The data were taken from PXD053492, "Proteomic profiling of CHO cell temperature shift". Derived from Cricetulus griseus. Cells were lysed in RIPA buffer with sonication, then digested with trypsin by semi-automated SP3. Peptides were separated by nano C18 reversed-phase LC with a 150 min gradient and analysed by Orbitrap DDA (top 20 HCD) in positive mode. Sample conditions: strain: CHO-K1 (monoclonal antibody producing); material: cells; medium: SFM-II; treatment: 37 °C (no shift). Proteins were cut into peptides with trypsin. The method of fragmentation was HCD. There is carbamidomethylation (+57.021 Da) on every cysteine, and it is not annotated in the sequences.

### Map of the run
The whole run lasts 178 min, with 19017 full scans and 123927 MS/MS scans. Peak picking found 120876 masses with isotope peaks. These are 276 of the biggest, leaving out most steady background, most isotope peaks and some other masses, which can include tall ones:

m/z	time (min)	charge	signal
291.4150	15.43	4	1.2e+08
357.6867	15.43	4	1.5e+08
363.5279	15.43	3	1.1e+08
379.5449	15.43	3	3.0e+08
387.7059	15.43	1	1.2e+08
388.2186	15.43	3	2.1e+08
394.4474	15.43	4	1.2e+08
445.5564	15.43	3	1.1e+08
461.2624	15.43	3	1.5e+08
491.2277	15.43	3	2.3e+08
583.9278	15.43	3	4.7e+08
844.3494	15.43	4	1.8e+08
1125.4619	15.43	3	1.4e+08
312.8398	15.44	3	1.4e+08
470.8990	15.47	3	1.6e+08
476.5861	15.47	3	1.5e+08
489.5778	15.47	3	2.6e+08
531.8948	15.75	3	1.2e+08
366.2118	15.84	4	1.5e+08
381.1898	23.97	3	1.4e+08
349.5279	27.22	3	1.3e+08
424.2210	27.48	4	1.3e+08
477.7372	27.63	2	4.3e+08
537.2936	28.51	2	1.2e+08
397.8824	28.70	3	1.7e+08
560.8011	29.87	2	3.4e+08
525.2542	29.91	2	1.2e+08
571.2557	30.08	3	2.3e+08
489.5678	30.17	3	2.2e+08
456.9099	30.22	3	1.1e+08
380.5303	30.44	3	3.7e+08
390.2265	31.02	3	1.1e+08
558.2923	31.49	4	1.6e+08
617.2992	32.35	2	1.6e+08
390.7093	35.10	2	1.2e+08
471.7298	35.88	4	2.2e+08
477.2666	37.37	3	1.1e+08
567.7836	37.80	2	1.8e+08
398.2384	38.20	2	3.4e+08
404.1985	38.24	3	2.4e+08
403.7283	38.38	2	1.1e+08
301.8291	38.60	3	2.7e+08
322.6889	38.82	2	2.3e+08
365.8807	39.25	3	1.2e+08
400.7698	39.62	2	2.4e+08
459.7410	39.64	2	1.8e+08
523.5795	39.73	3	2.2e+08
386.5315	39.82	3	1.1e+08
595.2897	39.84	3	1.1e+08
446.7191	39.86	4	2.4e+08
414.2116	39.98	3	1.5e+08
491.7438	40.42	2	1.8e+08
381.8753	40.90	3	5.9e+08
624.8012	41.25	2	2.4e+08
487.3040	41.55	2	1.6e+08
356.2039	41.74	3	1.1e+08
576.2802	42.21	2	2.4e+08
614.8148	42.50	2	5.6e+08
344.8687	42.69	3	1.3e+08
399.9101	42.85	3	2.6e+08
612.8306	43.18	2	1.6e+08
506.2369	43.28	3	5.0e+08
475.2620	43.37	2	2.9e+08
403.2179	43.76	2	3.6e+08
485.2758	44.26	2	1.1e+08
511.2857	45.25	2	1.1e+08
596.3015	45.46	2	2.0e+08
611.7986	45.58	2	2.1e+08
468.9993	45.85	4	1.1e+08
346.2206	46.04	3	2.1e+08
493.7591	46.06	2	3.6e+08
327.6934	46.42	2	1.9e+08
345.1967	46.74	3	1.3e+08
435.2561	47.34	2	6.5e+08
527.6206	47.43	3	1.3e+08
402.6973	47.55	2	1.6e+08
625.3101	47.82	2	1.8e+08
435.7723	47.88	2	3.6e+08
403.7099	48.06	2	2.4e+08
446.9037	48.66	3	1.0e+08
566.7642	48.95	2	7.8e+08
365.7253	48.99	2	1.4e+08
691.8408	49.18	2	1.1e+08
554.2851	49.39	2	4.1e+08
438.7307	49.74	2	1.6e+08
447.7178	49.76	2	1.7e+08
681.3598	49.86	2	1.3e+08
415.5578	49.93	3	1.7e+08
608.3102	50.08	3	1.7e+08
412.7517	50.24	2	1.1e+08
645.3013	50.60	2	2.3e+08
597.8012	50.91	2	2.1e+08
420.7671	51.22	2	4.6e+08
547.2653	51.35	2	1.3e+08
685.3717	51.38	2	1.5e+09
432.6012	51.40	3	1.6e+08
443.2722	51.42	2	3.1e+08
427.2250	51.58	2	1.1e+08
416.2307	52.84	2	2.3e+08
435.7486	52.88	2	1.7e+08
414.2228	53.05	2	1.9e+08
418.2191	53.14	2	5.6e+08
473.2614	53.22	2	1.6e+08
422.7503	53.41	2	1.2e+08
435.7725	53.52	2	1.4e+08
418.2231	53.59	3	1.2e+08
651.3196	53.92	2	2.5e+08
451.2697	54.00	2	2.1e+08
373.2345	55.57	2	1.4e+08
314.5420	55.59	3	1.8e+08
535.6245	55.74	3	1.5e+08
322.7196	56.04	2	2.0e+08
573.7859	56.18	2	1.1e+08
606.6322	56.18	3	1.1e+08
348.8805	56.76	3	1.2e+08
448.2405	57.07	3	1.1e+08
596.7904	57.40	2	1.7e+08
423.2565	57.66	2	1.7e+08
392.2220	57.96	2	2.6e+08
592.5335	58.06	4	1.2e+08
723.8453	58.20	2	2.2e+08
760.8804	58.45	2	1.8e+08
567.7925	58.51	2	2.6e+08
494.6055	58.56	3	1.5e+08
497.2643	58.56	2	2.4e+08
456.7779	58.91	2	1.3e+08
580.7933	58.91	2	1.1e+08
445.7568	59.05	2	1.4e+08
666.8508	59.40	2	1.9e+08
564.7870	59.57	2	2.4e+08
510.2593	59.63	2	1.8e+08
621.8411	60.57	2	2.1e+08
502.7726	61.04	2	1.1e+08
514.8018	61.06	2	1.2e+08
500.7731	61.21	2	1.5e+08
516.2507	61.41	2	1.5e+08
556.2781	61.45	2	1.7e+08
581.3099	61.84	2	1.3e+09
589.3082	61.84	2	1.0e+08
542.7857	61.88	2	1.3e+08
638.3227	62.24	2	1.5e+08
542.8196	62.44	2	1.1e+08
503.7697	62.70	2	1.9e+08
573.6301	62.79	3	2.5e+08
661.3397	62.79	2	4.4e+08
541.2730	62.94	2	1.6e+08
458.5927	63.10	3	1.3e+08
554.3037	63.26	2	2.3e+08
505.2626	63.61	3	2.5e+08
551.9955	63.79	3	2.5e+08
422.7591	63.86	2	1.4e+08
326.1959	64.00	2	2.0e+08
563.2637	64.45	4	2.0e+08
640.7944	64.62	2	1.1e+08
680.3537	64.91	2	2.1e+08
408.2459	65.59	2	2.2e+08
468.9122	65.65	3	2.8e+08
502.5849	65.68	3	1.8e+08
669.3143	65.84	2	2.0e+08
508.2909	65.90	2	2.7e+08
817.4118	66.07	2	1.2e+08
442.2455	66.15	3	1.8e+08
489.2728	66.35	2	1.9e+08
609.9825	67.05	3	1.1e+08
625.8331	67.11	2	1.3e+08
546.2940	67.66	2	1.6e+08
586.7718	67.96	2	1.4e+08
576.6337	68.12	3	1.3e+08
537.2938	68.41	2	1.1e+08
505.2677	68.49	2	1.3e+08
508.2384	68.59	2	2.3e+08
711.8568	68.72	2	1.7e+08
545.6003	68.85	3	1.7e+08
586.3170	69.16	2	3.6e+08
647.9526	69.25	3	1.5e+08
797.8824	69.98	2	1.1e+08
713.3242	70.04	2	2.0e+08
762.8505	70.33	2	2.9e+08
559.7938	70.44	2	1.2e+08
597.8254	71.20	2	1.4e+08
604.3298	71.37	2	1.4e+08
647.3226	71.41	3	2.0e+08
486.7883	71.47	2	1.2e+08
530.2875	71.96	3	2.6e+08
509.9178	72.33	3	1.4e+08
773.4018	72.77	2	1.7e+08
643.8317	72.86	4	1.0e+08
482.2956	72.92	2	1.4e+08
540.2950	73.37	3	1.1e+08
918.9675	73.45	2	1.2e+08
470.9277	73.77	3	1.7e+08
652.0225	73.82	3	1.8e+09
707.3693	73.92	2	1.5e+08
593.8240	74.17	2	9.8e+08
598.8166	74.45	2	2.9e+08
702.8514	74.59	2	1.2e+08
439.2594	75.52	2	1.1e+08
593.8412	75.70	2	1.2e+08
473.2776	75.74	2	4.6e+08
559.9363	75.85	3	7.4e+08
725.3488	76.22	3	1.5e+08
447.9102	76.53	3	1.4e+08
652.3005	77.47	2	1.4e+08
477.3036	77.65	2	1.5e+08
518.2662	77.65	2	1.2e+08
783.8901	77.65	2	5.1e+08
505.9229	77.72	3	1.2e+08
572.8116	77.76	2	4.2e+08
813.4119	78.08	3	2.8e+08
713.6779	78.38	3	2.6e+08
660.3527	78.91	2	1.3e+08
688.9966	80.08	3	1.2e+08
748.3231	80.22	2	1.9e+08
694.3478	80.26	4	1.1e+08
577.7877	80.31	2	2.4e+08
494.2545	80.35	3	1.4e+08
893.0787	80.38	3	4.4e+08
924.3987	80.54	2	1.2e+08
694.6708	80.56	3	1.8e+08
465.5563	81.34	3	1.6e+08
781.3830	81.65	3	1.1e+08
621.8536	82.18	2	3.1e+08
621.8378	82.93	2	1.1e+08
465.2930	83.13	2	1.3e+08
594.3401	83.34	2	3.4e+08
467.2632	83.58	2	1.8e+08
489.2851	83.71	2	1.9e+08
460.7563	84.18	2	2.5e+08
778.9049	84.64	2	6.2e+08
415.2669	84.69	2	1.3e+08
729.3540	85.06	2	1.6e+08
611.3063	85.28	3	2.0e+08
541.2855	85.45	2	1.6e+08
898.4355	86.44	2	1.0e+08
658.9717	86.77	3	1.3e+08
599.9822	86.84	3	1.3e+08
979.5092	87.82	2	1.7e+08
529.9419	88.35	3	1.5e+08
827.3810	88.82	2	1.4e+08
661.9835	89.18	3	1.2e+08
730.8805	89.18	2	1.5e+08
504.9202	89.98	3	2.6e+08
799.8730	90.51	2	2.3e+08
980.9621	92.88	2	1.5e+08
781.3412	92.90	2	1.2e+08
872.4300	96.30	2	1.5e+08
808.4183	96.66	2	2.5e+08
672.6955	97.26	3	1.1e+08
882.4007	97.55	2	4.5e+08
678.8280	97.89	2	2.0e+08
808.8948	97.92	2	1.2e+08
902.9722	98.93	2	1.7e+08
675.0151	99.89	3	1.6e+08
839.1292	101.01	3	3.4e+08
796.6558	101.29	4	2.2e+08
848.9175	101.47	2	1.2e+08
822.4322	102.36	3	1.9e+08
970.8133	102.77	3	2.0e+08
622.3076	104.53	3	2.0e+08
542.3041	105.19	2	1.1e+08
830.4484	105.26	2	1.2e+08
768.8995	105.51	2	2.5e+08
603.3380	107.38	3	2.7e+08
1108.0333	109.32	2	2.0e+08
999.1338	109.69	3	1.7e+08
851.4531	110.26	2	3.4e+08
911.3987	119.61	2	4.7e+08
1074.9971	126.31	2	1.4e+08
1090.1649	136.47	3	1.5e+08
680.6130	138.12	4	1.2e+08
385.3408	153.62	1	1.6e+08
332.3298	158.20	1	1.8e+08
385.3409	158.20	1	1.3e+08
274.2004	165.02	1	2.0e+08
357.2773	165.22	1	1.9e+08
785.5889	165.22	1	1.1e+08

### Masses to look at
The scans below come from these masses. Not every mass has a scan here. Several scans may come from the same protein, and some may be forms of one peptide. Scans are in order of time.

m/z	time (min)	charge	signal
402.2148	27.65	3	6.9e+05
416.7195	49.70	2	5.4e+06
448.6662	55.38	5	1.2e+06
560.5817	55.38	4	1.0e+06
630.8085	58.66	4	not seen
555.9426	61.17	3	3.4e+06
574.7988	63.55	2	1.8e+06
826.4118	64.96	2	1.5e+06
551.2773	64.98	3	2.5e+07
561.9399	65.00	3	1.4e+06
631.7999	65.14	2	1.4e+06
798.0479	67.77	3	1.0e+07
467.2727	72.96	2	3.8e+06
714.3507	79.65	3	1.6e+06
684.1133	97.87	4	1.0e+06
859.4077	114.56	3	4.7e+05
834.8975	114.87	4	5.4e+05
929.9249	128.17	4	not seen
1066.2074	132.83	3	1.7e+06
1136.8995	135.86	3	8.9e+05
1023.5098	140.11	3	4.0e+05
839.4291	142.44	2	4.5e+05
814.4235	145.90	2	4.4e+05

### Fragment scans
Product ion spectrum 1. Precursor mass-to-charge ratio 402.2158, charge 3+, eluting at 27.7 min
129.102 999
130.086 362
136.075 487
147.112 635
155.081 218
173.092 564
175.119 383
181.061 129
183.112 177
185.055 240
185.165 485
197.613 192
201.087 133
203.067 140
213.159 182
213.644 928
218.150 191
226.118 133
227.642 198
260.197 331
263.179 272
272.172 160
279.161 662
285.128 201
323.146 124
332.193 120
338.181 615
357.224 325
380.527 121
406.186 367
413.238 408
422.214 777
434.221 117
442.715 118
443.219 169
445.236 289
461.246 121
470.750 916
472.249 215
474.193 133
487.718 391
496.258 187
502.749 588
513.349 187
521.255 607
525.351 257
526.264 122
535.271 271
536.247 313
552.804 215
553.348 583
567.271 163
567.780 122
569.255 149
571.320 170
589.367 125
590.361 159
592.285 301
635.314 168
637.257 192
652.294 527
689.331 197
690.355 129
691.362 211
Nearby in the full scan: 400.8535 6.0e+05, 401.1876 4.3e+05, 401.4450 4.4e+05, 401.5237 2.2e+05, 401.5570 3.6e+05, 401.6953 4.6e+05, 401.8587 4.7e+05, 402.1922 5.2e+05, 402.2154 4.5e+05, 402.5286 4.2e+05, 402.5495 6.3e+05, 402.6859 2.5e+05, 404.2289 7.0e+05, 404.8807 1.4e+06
Best hit: VRTPVMSSEAK (prob. 99%)
Protein: WD repeat-containing protein 43 (Wdr43, A0A8C2QNL9)
Ion assignments:
* 147.112 = y1
* 218.150 = y2
* 434.221 = y4
* 521.255 = y5
* 652.294 = y6
* 357.224 = b3
* 227.642 = b4²⁺
* 553.348 = b5
* 129.102 = y1-H2O
* 130.086 = y1-NH3
* 525.351 = a5

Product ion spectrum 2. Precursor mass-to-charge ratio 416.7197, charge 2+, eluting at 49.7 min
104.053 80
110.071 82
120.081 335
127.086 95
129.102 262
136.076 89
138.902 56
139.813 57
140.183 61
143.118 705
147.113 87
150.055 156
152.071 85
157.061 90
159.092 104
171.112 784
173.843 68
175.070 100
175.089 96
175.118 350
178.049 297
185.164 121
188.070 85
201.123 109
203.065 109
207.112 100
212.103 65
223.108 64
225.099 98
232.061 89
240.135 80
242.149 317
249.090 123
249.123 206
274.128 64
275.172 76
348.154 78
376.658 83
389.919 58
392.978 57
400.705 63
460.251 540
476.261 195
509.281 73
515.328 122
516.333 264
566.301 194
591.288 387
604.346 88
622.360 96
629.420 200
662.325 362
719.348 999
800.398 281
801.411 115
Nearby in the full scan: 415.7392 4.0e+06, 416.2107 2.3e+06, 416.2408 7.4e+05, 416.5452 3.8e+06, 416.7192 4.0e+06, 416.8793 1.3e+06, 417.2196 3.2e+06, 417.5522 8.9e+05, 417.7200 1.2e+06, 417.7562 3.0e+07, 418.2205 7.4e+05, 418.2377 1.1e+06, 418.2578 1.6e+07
Best hit: LGAMGLDR (prob. 98%)
Protein: WD repeat-containing protein 43 (Wdr43, A0A8C2QNL9)
Ion assignments:
* 175.118 = y1
* 460.251 = y4
* 591.288 = y5
* 662.325 = y6
* 719.348 = y7
* 171.112 = b2
* 242.149 = b3
* 143.118 = a2
* 104.053 = M immonium

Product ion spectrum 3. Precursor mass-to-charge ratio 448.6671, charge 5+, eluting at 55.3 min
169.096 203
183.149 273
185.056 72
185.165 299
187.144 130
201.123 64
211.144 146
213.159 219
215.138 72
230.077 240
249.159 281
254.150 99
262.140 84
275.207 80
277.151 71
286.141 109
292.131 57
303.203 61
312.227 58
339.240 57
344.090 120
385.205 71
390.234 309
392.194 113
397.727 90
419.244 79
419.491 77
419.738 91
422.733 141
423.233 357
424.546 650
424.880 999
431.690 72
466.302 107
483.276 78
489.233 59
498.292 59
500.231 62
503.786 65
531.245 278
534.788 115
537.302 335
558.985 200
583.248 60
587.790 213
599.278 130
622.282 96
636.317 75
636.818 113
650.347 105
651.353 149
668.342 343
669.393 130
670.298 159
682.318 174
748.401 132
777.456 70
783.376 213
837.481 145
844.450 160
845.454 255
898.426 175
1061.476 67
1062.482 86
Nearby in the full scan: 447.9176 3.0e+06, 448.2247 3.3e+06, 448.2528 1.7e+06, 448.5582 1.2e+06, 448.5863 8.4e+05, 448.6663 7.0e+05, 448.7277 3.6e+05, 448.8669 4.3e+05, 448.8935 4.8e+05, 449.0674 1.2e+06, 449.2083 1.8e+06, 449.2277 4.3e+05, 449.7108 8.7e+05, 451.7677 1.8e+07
Best hit: VLVPGVPGHHAPIKPAPLSQPK (prob. 90%)
Protein: WD repeat-containing protein 43 (Wdr43, A0A8C2QNL9)
Ion assignments:
* 669.393 = y6
* 837.481 = y8
* 419.244 = y8²⁺
* 558.985 = y16³⁺
* 213.159 = b2
* 312.227 = b3
* 466.302 = b5
* 777.456 = b16-NH3²⁺
* 185.165 = a2
Likely interfering peptide: VLDGIPPPYDKK (3+), giving y2 275.207, b4 385.205, y3 390.234, b5 498.292, y5 650.347, y7 844.450

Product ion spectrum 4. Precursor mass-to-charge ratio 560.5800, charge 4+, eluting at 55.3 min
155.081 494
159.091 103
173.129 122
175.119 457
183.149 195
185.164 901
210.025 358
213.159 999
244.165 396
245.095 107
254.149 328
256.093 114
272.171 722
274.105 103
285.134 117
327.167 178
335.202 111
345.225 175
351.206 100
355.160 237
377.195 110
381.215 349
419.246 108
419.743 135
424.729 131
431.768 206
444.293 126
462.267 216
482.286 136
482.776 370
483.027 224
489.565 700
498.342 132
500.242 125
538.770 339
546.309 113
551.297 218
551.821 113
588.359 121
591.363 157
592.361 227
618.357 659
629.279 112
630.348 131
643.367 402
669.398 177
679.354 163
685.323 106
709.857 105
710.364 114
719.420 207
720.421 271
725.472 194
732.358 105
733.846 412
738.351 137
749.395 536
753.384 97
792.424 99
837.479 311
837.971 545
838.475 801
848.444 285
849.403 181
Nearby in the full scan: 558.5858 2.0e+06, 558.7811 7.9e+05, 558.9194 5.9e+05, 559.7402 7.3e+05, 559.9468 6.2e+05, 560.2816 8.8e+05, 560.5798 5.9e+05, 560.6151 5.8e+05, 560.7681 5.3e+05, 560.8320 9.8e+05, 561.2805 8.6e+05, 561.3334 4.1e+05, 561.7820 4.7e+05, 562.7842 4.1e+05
Same neutral mass as scan 3, at another charge and at about the same time. Recurring here: that scan's b2, y6, y8 and y8²⁺.
Best hit: VLVPGVPGHHAPIKPAPLSQPK (prob. 90%)
Protein: WD repeat-containing protein 43 (Wdr43, A0A8C2QNL9)
Ion assignments:
* 244.165 = y2
* 669.398 = y6
* 335.202 = y6²⁺
* 837.479 = y8
* 419.246 = y8²⁺
* 588.359 = y11²⁺
* 837.971 = y16²⁺
* 643.367 = y19³⁺
* 482.776 = y19⁴⁺
* 213.159 = b2
* 419.743 = b9-H2O²⁺
* 185.164 = a2
* 254.149 = internal VPG
* 483.027 = y19⁴⁺ 13C
* 838.475 = y16²⁺ 13C

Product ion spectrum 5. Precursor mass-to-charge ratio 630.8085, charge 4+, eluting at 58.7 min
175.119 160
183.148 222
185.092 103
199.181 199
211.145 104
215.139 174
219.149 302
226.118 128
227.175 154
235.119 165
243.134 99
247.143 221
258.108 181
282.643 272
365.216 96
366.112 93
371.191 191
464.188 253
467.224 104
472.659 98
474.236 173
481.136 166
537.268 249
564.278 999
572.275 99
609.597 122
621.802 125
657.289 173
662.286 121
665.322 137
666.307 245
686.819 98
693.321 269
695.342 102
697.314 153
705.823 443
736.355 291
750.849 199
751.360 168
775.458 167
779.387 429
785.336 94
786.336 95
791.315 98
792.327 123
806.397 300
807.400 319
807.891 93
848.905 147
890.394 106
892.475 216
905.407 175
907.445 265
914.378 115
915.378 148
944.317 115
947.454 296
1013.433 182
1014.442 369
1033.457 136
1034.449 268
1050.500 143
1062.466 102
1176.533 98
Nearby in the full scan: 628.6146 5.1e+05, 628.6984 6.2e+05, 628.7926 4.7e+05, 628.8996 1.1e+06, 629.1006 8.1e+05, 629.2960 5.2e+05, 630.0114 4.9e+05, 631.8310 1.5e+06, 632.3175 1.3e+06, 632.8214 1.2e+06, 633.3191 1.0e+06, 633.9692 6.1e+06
Best hit: KMQQENMKPQEQLTLEPYER (prob. 90%)
Protein: rRNA 2'-O-methyltransferase fibrillarin isoform X2 (Fbl, A0A061HTZ6)
Ion assignments:
* 175.119 = y1
* 467.224 = y3
* 564.278 = y4
* 282.643 = y4²⁺
* 693.321 = y5
* 806.397 = y6
* 907.445 = y7
* 890.394 = b7
* 686.819 = b11²⁺
* 750.849 = b12²⁺
* 807.400 = b13²⁺
* 572.275 = b14³⁺
* 848.905 = b14-H2O²⁺
* 371.191 = internal EQL

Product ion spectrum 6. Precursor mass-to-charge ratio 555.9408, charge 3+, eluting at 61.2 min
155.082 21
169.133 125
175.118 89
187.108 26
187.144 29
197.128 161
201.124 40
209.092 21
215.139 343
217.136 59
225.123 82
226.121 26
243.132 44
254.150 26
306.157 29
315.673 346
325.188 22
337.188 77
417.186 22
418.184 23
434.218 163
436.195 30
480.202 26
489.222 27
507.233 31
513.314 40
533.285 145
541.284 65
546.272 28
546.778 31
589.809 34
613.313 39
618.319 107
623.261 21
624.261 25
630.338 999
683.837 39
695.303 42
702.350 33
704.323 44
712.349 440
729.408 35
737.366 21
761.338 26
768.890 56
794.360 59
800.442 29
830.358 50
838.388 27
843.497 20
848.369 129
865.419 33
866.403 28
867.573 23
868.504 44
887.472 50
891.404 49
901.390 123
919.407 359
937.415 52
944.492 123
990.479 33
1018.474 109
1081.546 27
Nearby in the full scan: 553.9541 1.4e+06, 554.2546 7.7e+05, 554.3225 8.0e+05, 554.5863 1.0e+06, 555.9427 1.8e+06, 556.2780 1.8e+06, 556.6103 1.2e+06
Best hit: ELGMGPHGSAVPVQMR (prob. 99%)
Protein: Proteasome subunit beta (Psmb1, A0A8C2LRC0)
Ion assignments:
* 175.118 = y1
* 306.157 = y2
* 434.218 = y3
* 533.285 = y4
* 630.338 = y5
* 315.673 = y5²⁺
* 729.408 = y6
* 800.442 = y7
* 887.472 = y8
* 944.492 = y9
* 1081.546 = y10
* 541.284 = y10²⁺
* 589.809 = y11²⁺
* 618.319 = y12²⁺
* 683.837 = y13²⁺
* 712.349 = y14²⁺
* 768.890 = y15²⁺
* 243.132 = b2
* 937.415 = b10
* 417.186 = y3-NH3
* 613.313 = y5-NH3
* 225.123 = b2-H2O
* 704.323 = b7-H2O
* 761.338 = b8-H2O
* 848.369 = b9-H2O
* 919.407 = b10-H2O
* 1018.474 = b11-H2O
* 215.139 = a2
* 155.082 = internal GP
* 169.133 = internal VP-CO
* 197.128 = internal VP
* 325.188 = internal PVQ

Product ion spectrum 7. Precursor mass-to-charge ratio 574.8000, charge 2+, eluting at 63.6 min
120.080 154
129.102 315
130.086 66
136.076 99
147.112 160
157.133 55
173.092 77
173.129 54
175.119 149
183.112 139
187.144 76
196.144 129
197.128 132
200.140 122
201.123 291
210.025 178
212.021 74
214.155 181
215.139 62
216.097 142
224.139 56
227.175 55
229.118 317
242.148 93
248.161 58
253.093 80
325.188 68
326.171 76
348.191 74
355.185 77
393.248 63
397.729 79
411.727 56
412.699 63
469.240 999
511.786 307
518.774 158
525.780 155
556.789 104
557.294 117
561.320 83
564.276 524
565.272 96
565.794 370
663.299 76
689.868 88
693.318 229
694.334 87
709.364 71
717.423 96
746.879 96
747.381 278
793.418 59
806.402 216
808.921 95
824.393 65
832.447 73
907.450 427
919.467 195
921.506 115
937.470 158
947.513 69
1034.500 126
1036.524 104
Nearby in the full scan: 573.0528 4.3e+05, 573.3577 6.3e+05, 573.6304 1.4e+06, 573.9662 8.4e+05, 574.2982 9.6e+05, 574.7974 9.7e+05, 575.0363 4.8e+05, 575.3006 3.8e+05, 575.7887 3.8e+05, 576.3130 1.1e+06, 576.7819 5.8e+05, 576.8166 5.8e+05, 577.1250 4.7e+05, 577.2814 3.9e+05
Compared with scan 5, this peptide measures about 1371.62 Da lighter. Recurring here: that scan's y1, y4, y5, y6 and y7.
Best hit: QLTLEPYER (prob. 99%)
Protein: rRNA 2'-O-methyltransferase fibrillarin isoform X2 (Fbl, A0A061HTZ6)
Ion assignments:
* 175.119 = y1
* 564.276 = y4
* 693.318 = y5
* 806.402 = y6
* 907.450 = y7
* 242.148 = b2
* 224.139 = b2-H2O
* 325.188 = b3-H2O
* 326.171 = b3-NH3
* 214.155 = a2
* 565.794 = precursor-H2O²⁺
* 136.076 = Y immonium

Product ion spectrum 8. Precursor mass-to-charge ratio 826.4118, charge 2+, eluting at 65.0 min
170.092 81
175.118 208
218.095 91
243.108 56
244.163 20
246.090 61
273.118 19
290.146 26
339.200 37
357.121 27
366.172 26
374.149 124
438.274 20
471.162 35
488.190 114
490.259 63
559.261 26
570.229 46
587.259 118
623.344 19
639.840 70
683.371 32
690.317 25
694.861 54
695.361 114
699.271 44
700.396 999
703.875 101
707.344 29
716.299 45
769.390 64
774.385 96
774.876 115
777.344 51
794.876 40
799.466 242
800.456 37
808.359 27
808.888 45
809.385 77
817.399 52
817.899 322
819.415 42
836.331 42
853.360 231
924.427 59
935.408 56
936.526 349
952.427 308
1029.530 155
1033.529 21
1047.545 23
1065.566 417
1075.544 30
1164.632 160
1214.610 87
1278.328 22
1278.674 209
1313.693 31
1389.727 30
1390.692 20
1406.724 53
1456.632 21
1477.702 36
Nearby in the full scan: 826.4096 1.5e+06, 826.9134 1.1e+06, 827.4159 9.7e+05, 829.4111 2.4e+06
Best hit: NMQNVEHVPLSLDR (prob. 99%)
Protein: Proteasome subunit beta (Psmb1, A0A8C2LRC0)
Ion assignments:
* 175.118 = y1
* 290.146 = y2
* 490.259 = y4
* 700.396 = y6
* 799.466 = y7
* 936.526 = y8
* 1065.566 = y9
* 1164.632 = y10
* 1278.674 = y11
* 639.840 = y11²⁺
* 1406.724 = y12
* 703.875 = y12²⁺
* 769.390 = y13²⁺
* 246.090 = b2
* 374.149 = b3
* 488.190 = b4
* 587.259 = b5
* 716.299 = b6
* 853.360 = b7
* 952.427 = b8
* 1477.702 = b13
* 273.118 = y2-NH3
* 683.371 = y6-NH3
* 694.861 = y12-H2O²⁺
* 695.361 = y12-NH3²⁺
* 357.121 = b3-NH3
* 471.162 = b4-NH3
* 570.229 = b5-NH3
* 699.271 = b6-NH3
* 836.331 = b7-NH3
* 935.408 = b8-NH3
* 218.095 = a2
* 559.261 = a5
* 924.427 = a8
* 817.399 = precursor-H2O²⁺
* 817.899 = precursor-NH3²⁺
* 243.108 = internal QN

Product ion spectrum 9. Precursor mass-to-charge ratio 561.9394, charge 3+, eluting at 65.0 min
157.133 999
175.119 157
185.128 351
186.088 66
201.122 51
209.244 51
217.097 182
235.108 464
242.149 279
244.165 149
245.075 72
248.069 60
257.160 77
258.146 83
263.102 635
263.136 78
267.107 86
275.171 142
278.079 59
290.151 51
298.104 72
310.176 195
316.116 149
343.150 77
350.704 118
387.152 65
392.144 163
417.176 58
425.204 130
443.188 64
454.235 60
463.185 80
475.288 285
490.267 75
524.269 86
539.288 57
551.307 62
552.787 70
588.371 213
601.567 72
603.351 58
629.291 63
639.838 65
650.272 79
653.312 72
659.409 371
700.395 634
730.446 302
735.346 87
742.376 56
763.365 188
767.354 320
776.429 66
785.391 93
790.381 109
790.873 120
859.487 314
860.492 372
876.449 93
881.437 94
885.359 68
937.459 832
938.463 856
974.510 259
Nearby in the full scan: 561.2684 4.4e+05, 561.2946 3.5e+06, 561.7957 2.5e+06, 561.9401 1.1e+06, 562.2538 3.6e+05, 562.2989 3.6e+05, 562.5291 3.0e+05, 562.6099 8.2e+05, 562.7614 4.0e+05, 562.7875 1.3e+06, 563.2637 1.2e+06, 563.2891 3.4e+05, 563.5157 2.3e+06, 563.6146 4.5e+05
Best hit: NM[+31.9898]QNVEHVPLSLDR (prob. 40%); else none of these (prob. 60%)
Protein: Proteasome subunit beta (Psmb1, A0A8C2LRC0), if the peptide is right
Ion assignments:
* 175.119 = y1
* 290.151 = y2
* 490.267 = y4
* 603.351 = y5
* 700.395 = y6
* 350.704 = y6²⁺
* 639.838 = y11²⁺
* 785.391 = y13²⁺
* 278.079 = b2
* 885.359 = b7
* 443.188 = b7²⁺

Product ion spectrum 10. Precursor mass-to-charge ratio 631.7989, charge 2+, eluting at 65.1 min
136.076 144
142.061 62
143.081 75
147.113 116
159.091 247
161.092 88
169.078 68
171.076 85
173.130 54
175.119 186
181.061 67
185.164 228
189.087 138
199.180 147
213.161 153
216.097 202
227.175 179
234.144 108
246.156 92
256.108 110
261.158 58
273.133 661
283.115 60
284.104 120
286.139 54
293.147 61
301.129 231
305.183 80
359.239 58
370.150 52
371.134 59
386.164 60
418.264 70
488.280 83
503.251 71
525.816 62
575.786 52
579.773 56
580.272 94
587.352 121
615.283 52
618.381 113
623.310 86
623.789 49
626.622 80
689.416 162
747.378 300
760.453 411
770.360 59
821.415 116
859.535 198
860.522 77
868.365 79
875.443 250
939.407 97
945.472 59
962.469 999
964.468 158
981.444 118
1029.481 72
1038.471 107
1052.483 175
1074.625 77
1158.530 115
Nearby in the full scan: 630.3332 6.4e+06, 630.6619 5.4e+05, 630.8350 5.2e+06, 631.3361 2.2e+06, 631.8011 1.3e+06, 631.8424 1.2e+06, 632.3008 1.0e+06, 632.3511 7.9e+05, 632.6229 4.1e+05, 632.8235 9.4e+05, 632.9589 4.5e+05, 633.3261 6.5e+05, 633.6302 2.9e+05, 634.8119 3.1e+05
Best hit: NWSQCVELAR (prob. 99%)
Protein: Ubiquitin-like modifier-activating enzyme 6 (Uba6, A0A8C2LMY7)
Ion assignments:
* 175.119 = y1
* 246.156 = y2
* 359.239 = y3
* 488.280 = y4
* 587.352 = y5
* 747.378 = y6
* 875.443 = y7
* 962.469 = y8
* 301.129 = b2
* 283.115 = b2-H2O
* 284.104 = b2-NH3
* 370.150 = b3-H2O
* 371.134 = b3-NH3
* 273.133 = a2
* 216.097 = internal SQ
* 159.091 = W immonium

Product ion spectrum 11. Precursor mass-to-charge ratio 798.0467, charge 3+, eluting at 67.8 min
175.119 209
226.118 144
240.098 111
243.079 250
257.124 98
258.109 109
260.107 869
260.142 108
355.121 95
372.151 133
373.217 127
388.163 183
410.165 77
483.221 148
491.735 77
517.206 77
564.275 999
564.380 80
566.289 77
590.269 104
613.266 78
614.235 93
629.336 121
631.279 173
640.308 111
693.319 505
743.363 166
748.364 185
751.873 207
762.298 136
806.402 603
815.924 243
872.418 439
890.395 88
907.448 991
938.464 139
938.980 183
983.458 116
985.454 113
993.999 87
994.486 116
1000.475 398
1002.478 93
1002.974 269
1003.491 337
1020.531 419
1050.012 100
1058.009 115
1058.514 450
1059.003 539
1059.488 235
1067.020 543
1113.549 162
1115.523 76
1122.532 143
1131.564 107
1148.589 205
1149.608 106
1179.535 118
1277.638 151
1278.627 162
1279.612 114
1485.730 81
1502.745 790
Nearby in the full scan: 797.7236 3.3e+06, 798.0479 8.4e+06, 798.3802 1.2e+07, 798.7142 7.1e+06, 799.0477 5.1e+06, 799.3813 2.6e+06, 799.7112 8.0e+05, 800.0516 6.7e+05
Relative to scan 5, this peptide measures about 128.09 Da lighter. The peaks in common include scan 5's y1, y4, y5, y6 and y7. Shifted by that mass: that scan's b7 to 762.298 (b6 here).
Best hit: MQQENMKPQEQLTLEPYER (prob. 99%)
Protein: rRNA 2'-O-methyltransferase fibrillarin isoform X2 (Fbl, A0A061HTZ6)
Ion assignments:
* 175.119 = y1
* 564.275 = y4
* 693.319 = y5
* 806.402 = y6
* 907.448 = y7
* 1020.531 = y8
* 1148.589 = y9
* 1277.638 = y10
* 1502.745 = y12
* 751.873 = y12²⁺
* 815.924 = y13²⁺
* 938.464 = y15²⁺
* 1002.974 = y16²⁺
* 1067.020 = y17²⁺
* 260.107 = b2
* 388.163 = b3
* 517.206 = b4
* 762.298 = b6
* 890.395 = b7
* 1131.564 = y9-NH3
* 566.289 = y9-NH3²⁺
* 1485.730 = y12-NH3
* 743.363 = y12-NH3²⁺
* 994.486 = y16-NH3²⁺
* 1058.009 = y17-H2O²⁺
* 1058.514 = y17-NH3²⁺
* 1122.532 = y18-NH3²⁺
* 243.079 = b2-NH3
* 226.118 = internal PQ
* 240.098 = internal QE-H2O
* 257.124 = internal QQ
* 258.109 = internal QE
* 260.142 = internal MK
* 372.151 = internal QEN
* 483.221 = internal PQEQ
Likely interfering peptide: EEVKEVYMGNVIQGGEGQAPTR (3+), giving y3 373.217, y6 629.336, y9 872.418, y10 1000.475, b10 1179.535

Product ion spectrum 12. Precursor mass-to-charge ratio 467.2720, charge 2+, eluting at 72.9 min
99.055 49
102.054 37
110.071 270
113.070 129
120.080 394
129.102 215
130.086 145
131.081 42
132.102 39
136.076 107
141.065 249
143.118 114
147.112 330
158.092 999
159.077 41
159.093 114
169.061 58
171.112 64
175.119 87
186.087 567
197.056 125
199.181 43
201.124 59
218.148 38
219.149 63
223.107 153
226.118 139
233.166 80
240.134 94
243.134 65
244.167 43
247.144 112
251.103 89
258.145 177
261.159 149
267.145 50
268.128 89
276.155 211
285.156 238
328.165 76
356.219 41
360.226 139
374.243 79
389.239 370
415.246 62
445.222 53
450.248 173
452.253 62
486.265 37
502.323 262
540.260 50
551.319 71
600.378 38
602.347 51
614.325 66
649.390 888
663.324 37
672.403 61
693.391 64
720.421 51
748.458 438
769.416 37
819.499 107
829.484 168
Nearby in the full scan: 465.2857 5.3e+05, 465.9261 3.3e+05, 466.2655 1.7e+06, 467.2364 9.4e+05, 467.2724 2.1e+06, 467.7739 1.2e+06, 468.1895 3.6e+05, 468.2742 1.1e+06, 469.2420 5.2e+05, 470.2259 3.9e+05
Best hit: NAVFLLEK (prob. 99%)
Protein: Ubiquitin-like modifier-activating enzyme 6 (Uba6, A0A8C2LMY7)
Ion assignments:
* 147.112 = y1
* 276.155 = y2
* 389.239 = y3
* 502.323 = y4
* 649.390 = y5
* 748.458 = y6
* 819.499 = y7
* 186.087 = b2
* 285.156 = b3
* 129.102 = y1-H2O
* 130.086 = y1-NH3
* 258.145 = y2-H2O
* 169.061 = b2-NH3
* 267.145 = b3-H2O
* 268.128 = b3-NH3
* 769.416 = b7-H2O
* 158.092 = a2
* 143.118 = internal AV-CO
* 171.112 = internal AV
* 219.149 = internal VF-CO
* 233.166 = internal FL-CO
* 243.134 = internal LE
* 247.144 = internal VF
* 261.159 = internal FL
* 356.219 = internal LLE
* 360.226 = internal VFL
* 374.243 = internal FLL
* 102.054 = E immonium
* 120.080 = F immonium

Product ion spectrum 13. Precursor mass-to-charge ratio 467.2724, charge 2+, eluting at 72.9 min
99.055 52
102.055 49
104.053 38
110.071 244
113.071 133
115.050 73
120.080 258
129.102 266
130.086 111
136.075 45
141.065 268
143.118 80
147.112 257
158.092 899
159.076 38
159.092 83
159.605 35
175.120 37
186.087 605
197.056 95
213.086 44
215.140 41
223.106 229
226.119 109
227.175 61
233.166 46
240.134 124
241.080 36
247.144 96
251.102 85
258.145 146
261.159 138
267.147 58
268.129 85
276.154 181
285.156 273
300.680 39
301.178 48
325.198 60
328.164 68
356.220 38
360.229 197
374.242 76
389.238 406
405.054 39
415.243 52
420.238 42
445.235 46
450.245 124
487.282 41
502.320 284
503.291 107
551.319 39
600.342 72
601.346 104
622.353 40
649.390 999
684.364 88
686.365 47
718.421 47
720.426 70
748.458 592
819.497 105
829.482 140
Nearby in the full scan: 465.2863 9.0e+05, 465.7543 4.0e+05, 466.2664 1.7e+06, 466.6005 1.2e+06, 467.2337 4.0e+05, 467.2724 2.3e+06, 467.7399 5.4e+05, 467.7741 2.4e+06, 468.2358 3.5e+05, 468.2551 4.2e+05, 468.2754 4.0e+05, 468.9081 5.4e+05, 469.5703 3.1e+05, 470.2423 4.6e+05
The same precursor as scan 12 and at about the same time. Recurring here: scan 12's b3, y1, y2, y3, y4, y5, y6 and y7.
Best hit: NAVFLLEK (prob. 99%)
Protein: Ubiquitin-like modifier-activating enzyme 6 (Uba6, A0A8C2LMY7)
Ion assignments:
* 147.112 = y1
* 276.154 = y2
* 389.238 = y3
* 502.320 = y4
* 649.390 = y5
* 325.198 = y5²⁺
* 748.458 = y6
* 819.497 = y7
* 186.087 = b2
* 285.156 = b3
* 129.102 = y1-H2O
* 130.086 = y1-NH3
* 258.145 = y2-H2O
* 267.147 = b3-H2O
* 268.129 = b3-NH3
* 158.092 = a2
* 227.175 = internal LL
* 233.166 = internal FL-CO
* 247.144 = internal VF
* 261.159 = internal FL
* 360.229 = internal VFL
* 374.242 = internal FLL
* 102.055 = E immonium
* 120.080 = F immonium

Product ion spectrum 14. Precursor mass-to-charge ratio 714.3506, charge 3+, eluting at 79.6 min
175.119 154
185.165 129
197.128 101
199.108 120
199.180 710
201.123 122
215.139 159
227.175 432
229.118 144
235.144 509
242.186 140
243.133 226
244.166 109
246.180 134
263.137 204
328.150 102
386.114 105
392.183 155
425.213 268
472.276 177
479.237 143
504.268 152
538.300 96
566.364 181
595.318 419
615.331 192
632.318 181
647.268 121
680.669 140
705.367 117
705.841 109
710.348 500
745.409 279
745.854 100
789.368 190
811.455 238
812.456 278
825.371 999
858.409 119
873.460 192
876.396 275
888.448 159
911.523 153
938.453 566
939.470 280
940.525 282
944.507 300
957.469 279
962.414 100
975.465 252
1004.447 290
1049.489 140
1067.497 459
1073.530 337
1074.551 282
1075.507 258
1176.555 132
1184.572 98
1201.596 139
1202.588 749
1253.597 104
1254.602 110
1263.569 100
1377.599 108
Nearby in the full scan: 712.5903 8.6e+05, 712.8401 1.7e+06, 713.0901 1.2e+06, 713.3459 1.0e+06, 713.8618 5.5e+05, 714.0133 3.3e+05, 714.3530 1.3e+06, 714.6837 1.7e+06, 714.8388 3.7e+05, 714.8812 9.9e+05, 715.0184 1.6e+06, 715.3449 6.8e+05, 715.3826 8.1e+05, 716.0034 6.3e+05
Best hit: KIPTMSTESVEIDDGLYSR (prob. 99%)
Protein: Ubiquitin-like modifier-activating enzyme 6 (Uba6, A0A8C2LMY7)
Ion assignments:
* 175.119 = y1
* 425.213 = y3
* 538.300 = y4
* 595.318 = y5
* 710.348 = y6
* 825.371 = y7
* 938.453 = y8
* 1067.497 = y9
* 1253.597 = y11
* 242.186 = b2
* 888.448 = b8
* 1074.551 = b10
* 1049.489 = y9-H2O
* 957.469 = b9-H2O
* 479.237 = b9-H2O²⁺
* 647.268 = internal PTMSTE
* 1254.602 = y11 13C

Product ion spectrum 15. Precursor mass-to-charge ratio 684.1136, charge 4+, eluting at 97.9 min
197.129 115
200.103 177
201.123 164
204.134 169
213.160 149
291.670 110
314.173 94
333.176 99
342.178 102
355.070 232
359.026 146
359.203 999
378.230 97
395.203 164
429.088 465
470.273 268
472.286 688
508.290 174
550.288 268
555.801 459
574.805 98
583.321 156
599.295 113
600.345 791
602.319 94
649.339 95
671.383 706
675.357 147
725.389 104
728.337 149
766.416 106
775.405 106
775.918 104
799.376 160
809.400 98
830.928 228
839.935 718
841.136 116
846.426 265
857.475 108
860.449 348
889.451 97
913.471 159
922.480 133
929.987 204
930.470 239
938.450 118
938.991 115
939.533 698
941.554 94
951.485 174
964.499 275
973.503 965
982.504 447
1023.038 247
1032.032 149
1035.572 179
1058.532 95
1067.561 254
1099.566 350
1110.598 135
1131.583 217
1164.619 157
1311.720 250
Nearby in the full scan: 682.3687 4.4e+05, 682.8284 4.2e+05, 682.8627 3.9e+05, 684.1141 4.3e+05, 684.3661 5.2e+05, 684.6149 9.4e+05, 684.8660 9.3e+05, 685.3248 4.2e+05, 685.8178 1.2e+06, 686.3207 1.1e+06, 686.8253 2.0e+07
Best hit: LDLERETIELVHTEPTSVAQLPSR (prob. 90%)
Protein: Toll-like receptor 9 (Tlr9, A0A9J7GWG6)
Ion assignments:
* 359.203 = y3
* 472.286 = y4
* 600.345 = y5
* 671.383 = y6
* 857.475 = y8
* 314.173 = b5²⁺
* 1099.566 = b9
* 550.288 = b9²⁺
* 1311.720 = b11
* 775.405 = b13²⁺
* 839.935 = b14²⁺
* 938.991 = b16²⁺
* 982.504 = b17²⁺
* 1032.032 = b18²⁺
* 1067.561 = b19²⁺
* 1131.583 = b20²⁺
* 342.178 = y3-NH3
* 583.321 = y5-NH3
* 291.670 = y5-H2O²⁺
* 766.416 = b13-H2O²⁺
* 830.928 = b14-H2O²⁺
* 929.987 = b16-H2O²⁺
* 930.470 = b16-NH3²⁺
* 973.503 = b17-H2O²⁺
* 1023.038 = b18-H2O²⁺
* 1058.532 = b19-H2O²⁺
* 201.123 = a2
* 200.103 = internal AQ
* 213.160 = internal LV
Likely interfering peptide: ASVHLWDLLEGK (2+), giving y2 204.134, y3 333.176, b4 395.203, b5 508.290, y7 860.449, b8 922.480, y9 1110.598

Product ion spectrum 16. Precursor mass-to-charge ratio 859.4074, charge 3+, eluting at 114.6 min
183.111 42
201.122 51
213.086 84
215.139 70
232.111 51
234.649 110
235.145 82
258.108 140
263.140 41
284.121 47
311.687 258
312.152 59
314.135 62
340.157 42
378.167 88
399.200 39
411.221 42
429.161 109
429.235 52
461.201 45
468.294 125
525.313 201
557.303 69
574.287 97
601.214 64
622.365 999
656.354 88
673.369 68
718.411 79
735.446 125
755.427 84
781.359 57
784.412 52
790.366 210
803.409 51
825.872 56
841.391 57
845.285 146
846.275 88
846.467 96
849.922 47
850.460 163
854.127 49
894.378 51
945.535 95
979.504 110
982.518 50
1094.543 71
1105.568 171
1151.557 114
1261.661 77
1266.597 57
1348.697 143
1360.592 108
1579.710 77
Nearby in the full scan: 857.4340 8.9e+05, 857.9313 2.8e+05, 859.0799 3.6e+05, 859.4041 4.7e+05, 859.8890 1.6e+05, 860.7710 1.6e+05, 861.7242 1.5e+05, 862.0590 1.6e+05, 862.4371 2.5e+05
Best hit: YVDLTVSFAPDTDGDEDLPGPPVR as its M+1 isotope (prob. 99%)
Protein: Ubiquitin-like modifier-activating enzyme 6 (Uba6, A0A8C2LMY7)
Ion assignments:
* 468.294 = y4
* 234.649 = y4²⁺
* 525.313 = y5
* 622.365 = y6
* 311.687 = y6²⁺
* 735.446 = y7
* 979.504 = y9
* 1094.543 = y10
* 1151.557 = y11
* 1266.597 = y12
* 1579.710 = y15
* 790.366 = y15²⁺
* 825.872 = y16²⁺
* 263.140 = b2
* 378.167 = b3
* 718.411 = y7-NH3
* 781.359 = y15-H2O²⁺
* 574.287 = b5-H2O
* 673.369 = b6-H2O
* 235.145 = a2
* 183.111 = internal TV-H2O
* 201.122 = internal TV
* 213.086 = internal PD
* 215.139 = internal LT
* 284.121 = internal APD
* 314.135 = internal PDT
* 429.161 = internal PDTD
* 429.235 = internal VDLT

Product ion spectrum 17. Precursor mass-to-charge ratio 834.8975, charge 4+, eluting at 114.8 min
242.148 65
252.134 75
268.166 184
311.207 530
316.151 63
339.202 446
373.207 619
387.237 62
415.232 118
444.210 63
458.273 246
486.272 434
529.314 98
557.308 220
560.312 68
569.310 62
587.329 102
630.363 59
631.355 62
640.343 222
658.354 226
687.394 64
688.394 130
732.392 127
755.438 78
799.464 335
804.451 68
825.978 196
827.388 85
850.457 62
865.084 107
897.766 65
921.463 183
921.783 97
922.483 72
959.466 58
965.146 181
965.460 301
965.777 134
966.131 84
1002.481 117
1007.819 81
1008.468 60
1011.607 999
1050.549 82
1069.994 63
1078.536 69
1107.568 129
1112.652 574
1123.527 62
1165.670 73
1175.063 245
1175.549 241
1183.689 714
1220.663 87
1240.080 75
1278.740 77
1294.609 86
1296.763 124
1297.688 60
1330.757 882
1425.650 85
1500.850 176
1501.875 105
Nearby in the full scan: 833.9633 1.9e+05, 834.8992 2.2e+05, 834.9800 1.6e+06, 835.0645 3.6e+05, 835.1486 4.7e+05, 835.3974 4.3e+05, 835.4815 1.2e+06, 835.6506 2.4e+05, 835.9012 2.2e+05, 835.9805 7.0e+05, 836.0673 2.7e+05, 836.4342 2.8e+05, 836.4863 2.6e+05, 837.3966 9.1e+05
Best hit: SDLQMAVLSFEKDDDNNGHIDFITAASNLR (prob. 90%)
Protein: Ubiquitin-like modifier-activating enzyme 6 (Uba6, A0A8C2LMY7)
Ion assignments:
* 560.312 = y5
* 631.355 = y6
* 732.392 = y7
* 1107.568 = y10
* 1220.663 = y11
* 1240.080 = y22²⁺
* 897.766 = y24³⁺
* 921.463 = y25³⁺
* 965.146 = y26³⁺
* 1007.819 = y27³⁺
* 316.151 = b3
* 444.210 = b4
* 1294.609 = b23-NH3²⁺
Likely interfering peptide: GPPLGEGEELVMDEEAYVLYHR (3+), giving b3 252.134, y5 687.394, y6 850.457, b11 1078.536, y11 1425.650

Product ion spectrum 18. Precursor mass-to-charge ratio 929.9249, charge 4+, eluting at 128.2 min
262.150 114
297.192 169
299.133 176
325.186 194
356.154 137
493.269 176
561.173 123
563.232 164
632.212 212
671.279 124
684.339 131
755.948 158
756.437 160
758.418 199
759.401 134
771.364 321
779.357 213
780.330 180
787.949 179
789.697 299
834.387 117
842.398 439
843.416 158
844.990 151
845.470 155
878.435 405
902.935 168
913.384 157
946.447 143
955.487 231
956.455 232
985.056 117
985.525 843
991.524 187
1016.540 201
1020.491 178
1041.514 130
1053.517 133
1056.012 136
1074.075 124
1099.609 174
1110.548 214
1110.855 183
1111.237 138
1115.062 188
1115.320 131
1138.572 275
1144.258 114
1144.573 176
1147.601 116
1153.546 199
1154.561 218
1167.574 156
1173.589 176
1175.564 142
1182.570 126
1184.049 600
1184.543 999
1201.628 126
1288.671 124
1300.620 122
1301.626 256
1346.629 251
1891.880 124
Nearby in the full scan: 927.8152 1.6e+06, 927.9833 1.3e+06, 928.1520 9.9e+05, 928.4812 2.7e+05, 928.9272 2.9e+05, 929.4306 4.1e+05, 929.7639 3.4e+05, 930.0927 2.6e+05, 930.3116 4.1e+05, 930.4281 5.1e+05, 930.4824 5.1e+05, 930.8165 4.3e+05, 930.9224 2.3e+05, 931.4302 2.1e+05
Best hit: [+42.0106]-AAGGGGGCDPLAPAGVPCAFSPDGQAYFALASSDGHLR (prob. 90%)
Protein: WD repeat-containing protein 43 (Wdr43, A0A8C2QNL9)
Ion assignments:
* 684.339 = y6
* 771.364 = y7
* 842.398 = y8
* 955.487 = y9
* 1173.589 = y11
* 902.935 = y17²⁺
* 1891.880 = y18
* 946.447 = y18²⁺
* 1184.049 = y22²⁺
* 789.697 = y22³⁺
* 299.133 = b4
* 356.154 = b5
* 325.186 = internal PAGV
* 1184.543 = y22²⁺ 13C

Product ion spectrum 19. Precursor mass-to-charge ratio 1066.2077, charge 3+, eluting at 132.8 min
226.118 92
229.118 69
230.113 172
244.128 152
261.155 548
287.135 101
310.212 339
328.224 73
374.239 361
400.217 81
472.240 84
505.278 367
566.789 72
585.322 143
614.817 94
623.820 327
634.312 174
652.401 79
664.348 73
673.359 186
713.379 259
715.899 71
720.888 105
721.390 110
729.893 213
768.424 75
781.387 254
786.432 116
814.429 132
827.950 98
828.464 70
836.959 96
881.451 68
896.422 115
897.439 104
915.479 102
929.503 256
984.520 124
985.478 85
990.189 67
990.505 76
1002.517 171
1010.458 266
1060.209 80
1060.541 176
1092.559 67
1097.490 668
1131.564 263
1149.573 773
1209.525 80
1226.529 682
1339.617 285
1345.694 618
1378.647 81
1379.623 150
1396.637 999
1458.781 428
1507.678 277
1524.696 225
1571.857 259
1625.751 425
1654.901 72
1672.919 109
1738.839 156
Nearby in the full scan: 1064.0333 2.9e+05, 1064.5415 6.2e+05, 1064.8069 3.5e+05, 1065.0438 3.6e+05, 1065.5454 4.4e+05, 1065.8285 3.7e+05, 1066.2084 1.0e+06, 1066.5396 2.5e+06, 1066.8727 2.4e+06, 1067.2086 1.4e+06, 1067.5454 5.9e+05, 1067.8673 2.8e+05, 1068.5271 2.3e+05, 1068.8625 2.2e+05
Best hit: KDDLLQTTSFPVLLTQGLESNDFEMLNK (prob. 99%)
Protein: WD repeat-containing protein 43 (Wdr43, A0A8C2QNL9)
Ion assignments:
* 261.155 = y2
* 374.239 = y3
* 505.278 = y4
* 634.312 = y5
* 781.387 = y6
* 896.422 = y7
* 1010.458 = y8
* 1097.490 = y9
* 1226.529 = y10
* 1339.617 = y11
* 1396.637 = y12
* 1524.696 = y13
* 1625.751 = y14
* 1738.839 = y15
* 244.128 = b2
* 472.240 = b4
* 585.322 = b5
* 713.379 = b6
* 814.429 = b7
* 915.479 = b8
* 1002.517 = b9
* 1149.573 = b10
* 623.820 = b11²⁺
* 1345.694 = b12
* 673.359 = b12²⁺
* 1458.781 = b13
* 729.893 = b13²⁺
* 1571.857 = b14
* 786.432 = b14²⁺
* 1672.919 = b15
* 836.959 = b15²⁺
* 929.503 = b17²⁺
* 1379.623 = y12-NH3
* 1507.678 = y13-NH3
* 226.118 = b2-H2O
* 985.478 = b9-NH3
* 1131.564 = b10-H2O
* 614.817 = b11-H2O²⁺
* 664.348 = b12-H2O²⁺
* 720.888 = b13-H2O²⁺
* 721.390 = b13-NH3²⁺
* 1654.901 = b15-H2O
* 827.950 = b15-H2O²⁺
* 1060.209 = precursor-H2O³⁺
* 1060.541 = precursor-NH3³⁺
* 229.118 = internal DL
* 230.113 = internal QT
* 287.135 = internal TQG
* 310.212 = internal PVL
* 328.224 = internal LLT
* 400.217 = internal LTQG
* 652.401 = internal PVLLTQ

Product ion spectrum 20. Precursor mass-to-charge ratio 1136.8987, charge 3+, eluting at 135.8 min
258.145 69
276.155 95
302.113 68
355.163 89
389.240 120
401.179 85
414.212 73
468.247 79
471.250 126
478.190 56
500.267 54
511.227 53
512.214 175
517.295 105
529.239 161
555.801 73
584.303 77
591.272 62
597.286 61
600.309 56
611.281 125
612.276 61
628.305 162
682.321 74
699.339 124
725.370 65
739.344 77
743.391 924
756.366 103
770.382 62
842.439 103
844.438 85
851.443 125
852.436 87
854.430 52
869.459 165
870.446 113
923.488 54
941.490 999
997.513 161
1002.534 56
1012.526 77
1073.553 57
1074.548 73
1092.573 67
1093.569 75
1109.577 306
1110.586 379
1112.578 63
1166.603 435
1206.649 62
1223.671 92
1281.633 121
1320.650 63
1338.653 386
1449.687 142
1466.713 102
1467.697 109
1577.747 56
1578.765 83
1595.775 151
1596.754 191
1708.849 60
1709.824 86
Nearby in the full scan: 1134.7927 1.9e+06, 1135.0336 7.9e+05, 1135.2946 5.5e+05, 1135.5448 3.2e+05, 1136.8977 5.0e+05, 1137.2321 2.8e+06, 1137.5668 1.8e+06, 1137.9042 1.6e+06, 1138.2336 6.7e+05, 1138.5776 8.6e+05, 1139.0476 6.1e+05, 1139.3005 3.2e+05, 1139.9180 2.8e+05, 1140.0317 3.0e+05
Best hit: QVWDVAGLQLLDTNFLEQGDGPAPTPEQLEK (prob. 99%)
Protein: Mevalonate kinase (H671_4g13275, A0A061I7F9)
Ion assignments:
* 276.155 = y2
* 389.240 = y3
* 517.295 = y4
* 743.391 = y6
* 844.438 = y7
* 941.490 = y8
* 471.250 = y8²⁺
* 1012.526 = y9
* 1109.577 = y10
* 1166.603 = y11
* 1281.633 = y12
* 1338.653 = y13
* 1466.713 = y14
* 1595.775 = y15
* 1708.849 = y16
* 414.212 = b3
* 529.239 = b4
* 628.305 = b5
* 699.339 = b6
* 756.366 = b7
* 869.459 = b8
* 997.513 = b9
* 1110.586 = b10
* 1223.671 = b11
* 258.145 = y2-H2O
* 500.267 = y4-NH3
* 725.370 = y6-H2O
* 923.488 = y8-H2O
* 1320.650 = y13-H2O
* 1449.687 = y14-NH3
* 1577.747 = y15-H2O
* 511.227 = b4-H2O
* 512.214 = b4-NH3
* 611.281 = b5-NH3
* 682.321 = b6-NH3
* 739.344 = b7-NH3
* 851.443 = b8-H2O
* 852.436 = b8-NH3
* 1092.573 = b10-H2O
* 1093.569 = b10-NH3
* 1206.649 = b11-NH3
* 600.309 = a5
* 302.113 = internal WD
* 355.163 = internal PEQ
* 401.179 = internal VWD
* 468.247 = internal PEQL
* 478.190 = internal DTNF
* 597.286 = internal PEQLE

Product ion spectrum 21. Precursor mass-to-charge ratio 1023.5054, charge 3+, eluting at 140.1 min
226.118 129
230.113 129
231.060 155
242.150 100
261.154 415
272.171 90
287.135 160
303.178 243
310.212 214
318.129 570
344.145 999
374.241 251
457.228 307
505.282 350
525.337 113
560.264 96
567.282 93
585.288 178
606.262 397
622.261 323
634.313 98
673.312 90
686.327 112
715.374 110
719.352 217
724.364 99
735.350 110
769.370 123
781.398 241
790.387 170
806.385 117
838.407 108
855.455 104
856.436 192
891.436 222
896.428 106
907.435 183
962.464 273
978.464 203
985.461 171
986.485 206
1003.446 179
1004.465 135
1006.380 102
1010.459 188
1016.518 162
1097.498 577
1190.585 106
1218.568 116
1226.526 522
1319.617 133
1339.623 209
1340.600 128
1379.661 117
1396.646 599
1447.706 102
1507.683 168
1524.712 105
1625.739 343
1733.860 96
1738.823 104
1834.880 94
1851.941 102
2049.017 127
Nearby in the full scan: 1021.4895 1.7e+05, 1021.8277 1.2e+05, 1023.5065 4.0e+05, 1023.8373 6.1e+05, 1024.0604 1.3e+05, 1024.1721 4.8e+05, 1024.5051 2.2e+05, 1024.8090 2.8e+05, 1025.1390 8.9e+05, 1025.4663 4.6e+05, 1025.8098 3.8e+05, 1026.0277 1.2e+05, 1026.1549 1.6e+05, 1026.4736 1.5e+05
Relative to scan 19, the neutral mass is about 128.11 Da lighter. Recurring here: that scan's y8, y9, y10, y11, y12, y13, y14 and y15. Shifted by that mass: that scan's b7 to 686.327 (b6 here).
Best hit: DDLLQTTSFPVLLTQGLESNDFEMLNK (prob. 99%)
Protein: WD repeat-containing protein 43 (Wdr43, A0A8C2QNL9)
Ion assignments:
* 261.154 = y2
* 374.241 = y3
* 505.282 = y4
* 634.313 = y5
* 781.398 = y6
* 896.428 = y7
* 1010.459 = y8
* 1097.498 = y9
* 1226.526 = y10
* 1339.623 = y11
* 1396.646 = y12
* 1524.712 = y13
* 1625.739 = y14
* 1738.823 = y15
* 1851.941 = y16
* 231.060 = b2
* 344.145 = b3
* 457.228 = b4
* 585.288 = b5
* 686.327 = b6
* 1507.683 = y13-NH3
* 1834.880 = y16-NH3
* 567.282 = b5-H2O
* 769.370 = b7-H2O
* 1004.465 = b9-NH3
* 230.113 = internal QT
* 242.150 = internal LQ
* 287.135 = internal TQG
* 310.212 = internal PVL

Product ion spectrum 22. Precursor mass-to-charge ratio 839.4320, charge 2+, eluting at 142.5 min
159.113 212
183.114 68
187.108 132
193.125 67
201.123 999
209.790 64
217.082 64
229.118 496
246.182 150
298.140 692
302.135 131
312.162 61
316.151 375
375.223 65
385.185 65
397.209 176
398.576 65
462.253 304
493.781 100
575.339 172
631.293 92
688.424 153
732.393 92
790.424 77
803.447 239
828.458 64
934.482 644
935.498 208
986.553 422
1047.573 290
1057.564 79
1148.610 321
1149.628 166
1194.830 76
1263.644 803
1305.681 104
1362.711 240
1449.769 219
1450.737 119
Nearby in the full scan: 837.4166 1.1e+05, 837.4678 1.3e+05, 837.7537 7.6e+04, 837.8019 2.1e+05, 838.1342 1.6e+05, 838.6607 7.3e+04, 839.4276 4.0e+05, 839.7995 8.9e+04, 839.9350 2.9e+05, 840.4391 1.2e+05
Best hit: DLSVDTLMDILSEVK (prob. 99%)
Protein: Ubiquitin-like modifier-activating enzyme 6 (Uba6, A0A8C2LMY7)
Ion assignments:
* 246.182 = y2
* 375.223 = y3
* 462.253 = y4
* 575.339 = y5
* 688.424 = y6
* 803.447 = y7
* 934.482 = y8
* 1047.573 = y9
* 1148.610 = y10
* 1263.644 = y11
* 1362.711 = y12
* 1449.769 = y13
* 229.118 = b2
* 316.151 = b3
* 631.293 = b6
* 298.140 = b3-H2O
* 397.209 = b4-H2O
* 201.123 = a2
* 159.113 = internal SV-CO
* 187.108 = internal SV
* 217.082 = internal DT
* 302.135 = internal SVD

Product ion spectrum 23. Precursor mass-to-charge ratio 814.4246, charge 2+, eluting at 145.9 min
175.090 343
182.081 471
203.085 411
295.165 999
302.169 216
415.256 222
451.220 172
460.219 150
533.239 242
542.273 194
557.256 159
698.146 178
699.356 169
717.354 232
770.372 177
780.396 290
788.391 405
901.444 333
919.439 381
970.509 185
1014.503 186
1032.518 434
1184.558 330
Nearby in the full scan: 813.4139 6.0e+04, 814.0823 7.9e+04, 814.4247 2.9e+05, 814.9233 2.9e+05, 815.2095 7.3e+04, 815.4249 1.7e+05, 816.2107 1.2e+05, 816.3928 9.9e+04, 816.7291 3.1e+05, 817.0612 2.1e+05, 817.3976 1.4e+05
Best hit: AMTTGAIAAMLSTILY (prob. 99%)
Protein: Proteasome subunit beta (Psmb1, A0A8C2LRC0)
Ion assignments:
* 182.081 = y1
* 295.165 = y2
* 203.085 = b2
* 533.239 = b6
* 717.354 = b8
* 788.391 = b9
* 919.439 = b10
* 1032.518 = b11
* 699.356 = b8-H2O
* 1014.503 = b11-H2O
* 175.090 = a2
* 302.169 = internal LST
* 415.256 = internal LSTI

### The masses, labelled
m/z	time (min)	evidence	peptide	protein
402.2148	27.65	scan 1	VRTPVMSSEAK	Wdr43
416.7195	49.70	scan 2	LGAMGLDR	Wdr43
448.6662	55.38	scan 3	VLVPGVPGHHAPIKPAPLSQPK	Wdr43
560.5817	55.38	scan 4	VLVPGVPGHHAPIKPAPLSQPK	Wdr43
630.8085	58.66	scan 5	KMQQENMKPQEQLTLEPYER	Fbl
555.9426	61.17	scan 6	ELGMGPHGSAVPVQMR	Psmb1
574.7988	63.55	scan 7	QLTLEPYER	Fbl
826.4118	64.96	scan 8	NMQNVEHVPLSLDR	Psmb1
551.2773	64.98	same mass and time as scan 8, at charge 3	NMQNVEHVPLSLDR	Psmb1
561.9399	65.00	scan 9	NM[+31.9898]QNVEHVPLSLDR (only a guess)	Psmb1, if the peptide is right
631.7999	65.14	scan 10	NWSQCVELAR	Uba6
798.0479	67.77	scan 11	MQQENMKPQEQLTLEPYER	Fbl
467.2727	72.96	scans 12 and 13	NAVFLLEK	Uba6
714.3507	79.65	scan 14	KIPTMSTESVEIDDGLYSR	Uba6
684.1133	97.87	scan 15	LDLERETIELVHTEPTSVAQLPSR	Tlr9
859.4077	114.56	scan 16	YVDLTVSFAPDTDGDEDLPGPPVR as its M+1 isotope	Uba6
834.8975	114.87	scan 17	SDLQMAVLSFEKDDDNNGHIDFITAASNLR	Uba6
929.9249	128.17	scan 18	[+42.0106]-AAGGGGGCDPLAPAGVPCAFSPDGQAYFALASSDGHLR	Wdr43
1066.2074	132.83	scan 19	KDDLLQTTSFPVLLTQGLESNDFEMLNK	Wdr43
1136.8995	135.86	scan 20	QVWDVAGLQLLDTNFLEQGDGPAPTPEQLEK	Mevalonate kinase (A0A061I7F9)
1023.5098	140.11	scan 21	DDLLQTTSFPVLLTQGLESNDFEMLNK	Wdr43
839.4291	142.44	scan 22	DLSVDTLMDILSEVK	Uba6
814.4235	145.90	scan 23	AMTTGAIAAMLSTILY	Psmb1

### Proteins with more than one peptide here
- Scans 1, 2, 3, 4, 18, 19 and 21: 6 peptides of WD repeat-containing protein 43 (Wdr43, A0A8C2QNL9). These scans cover residues 2-39, 391-423, 442-449 and 453-480 of its 679 residues.
- Scans 5, 7 and 11: 3 peptides of rRNA 2'-O-methyltransferase fibrillarin isoform X2 (Fbl, A0A061HTZ6). These scans cover residues 294-313 of its 330 residues.
- Scans 6, 8 and 23: 3 peptides of Proteasome subunit beta (Psmb1, A0A8C2LRC0). These scans cover residues 13-28, 109-124 and 184-197 of its 240 residues. Scan 9 may belong here too.
- Scans 10, 12, 13, 14, 16, 17 and 22: 6 peptides of Ubiquitin-like modifier-activating enzyme 6 (Uba6, A0A8C2LMY7). These scans cover residues 28-46, 695-704, 777-791, 823-830, 840-869 and 1021-1044 of its 1053 residues.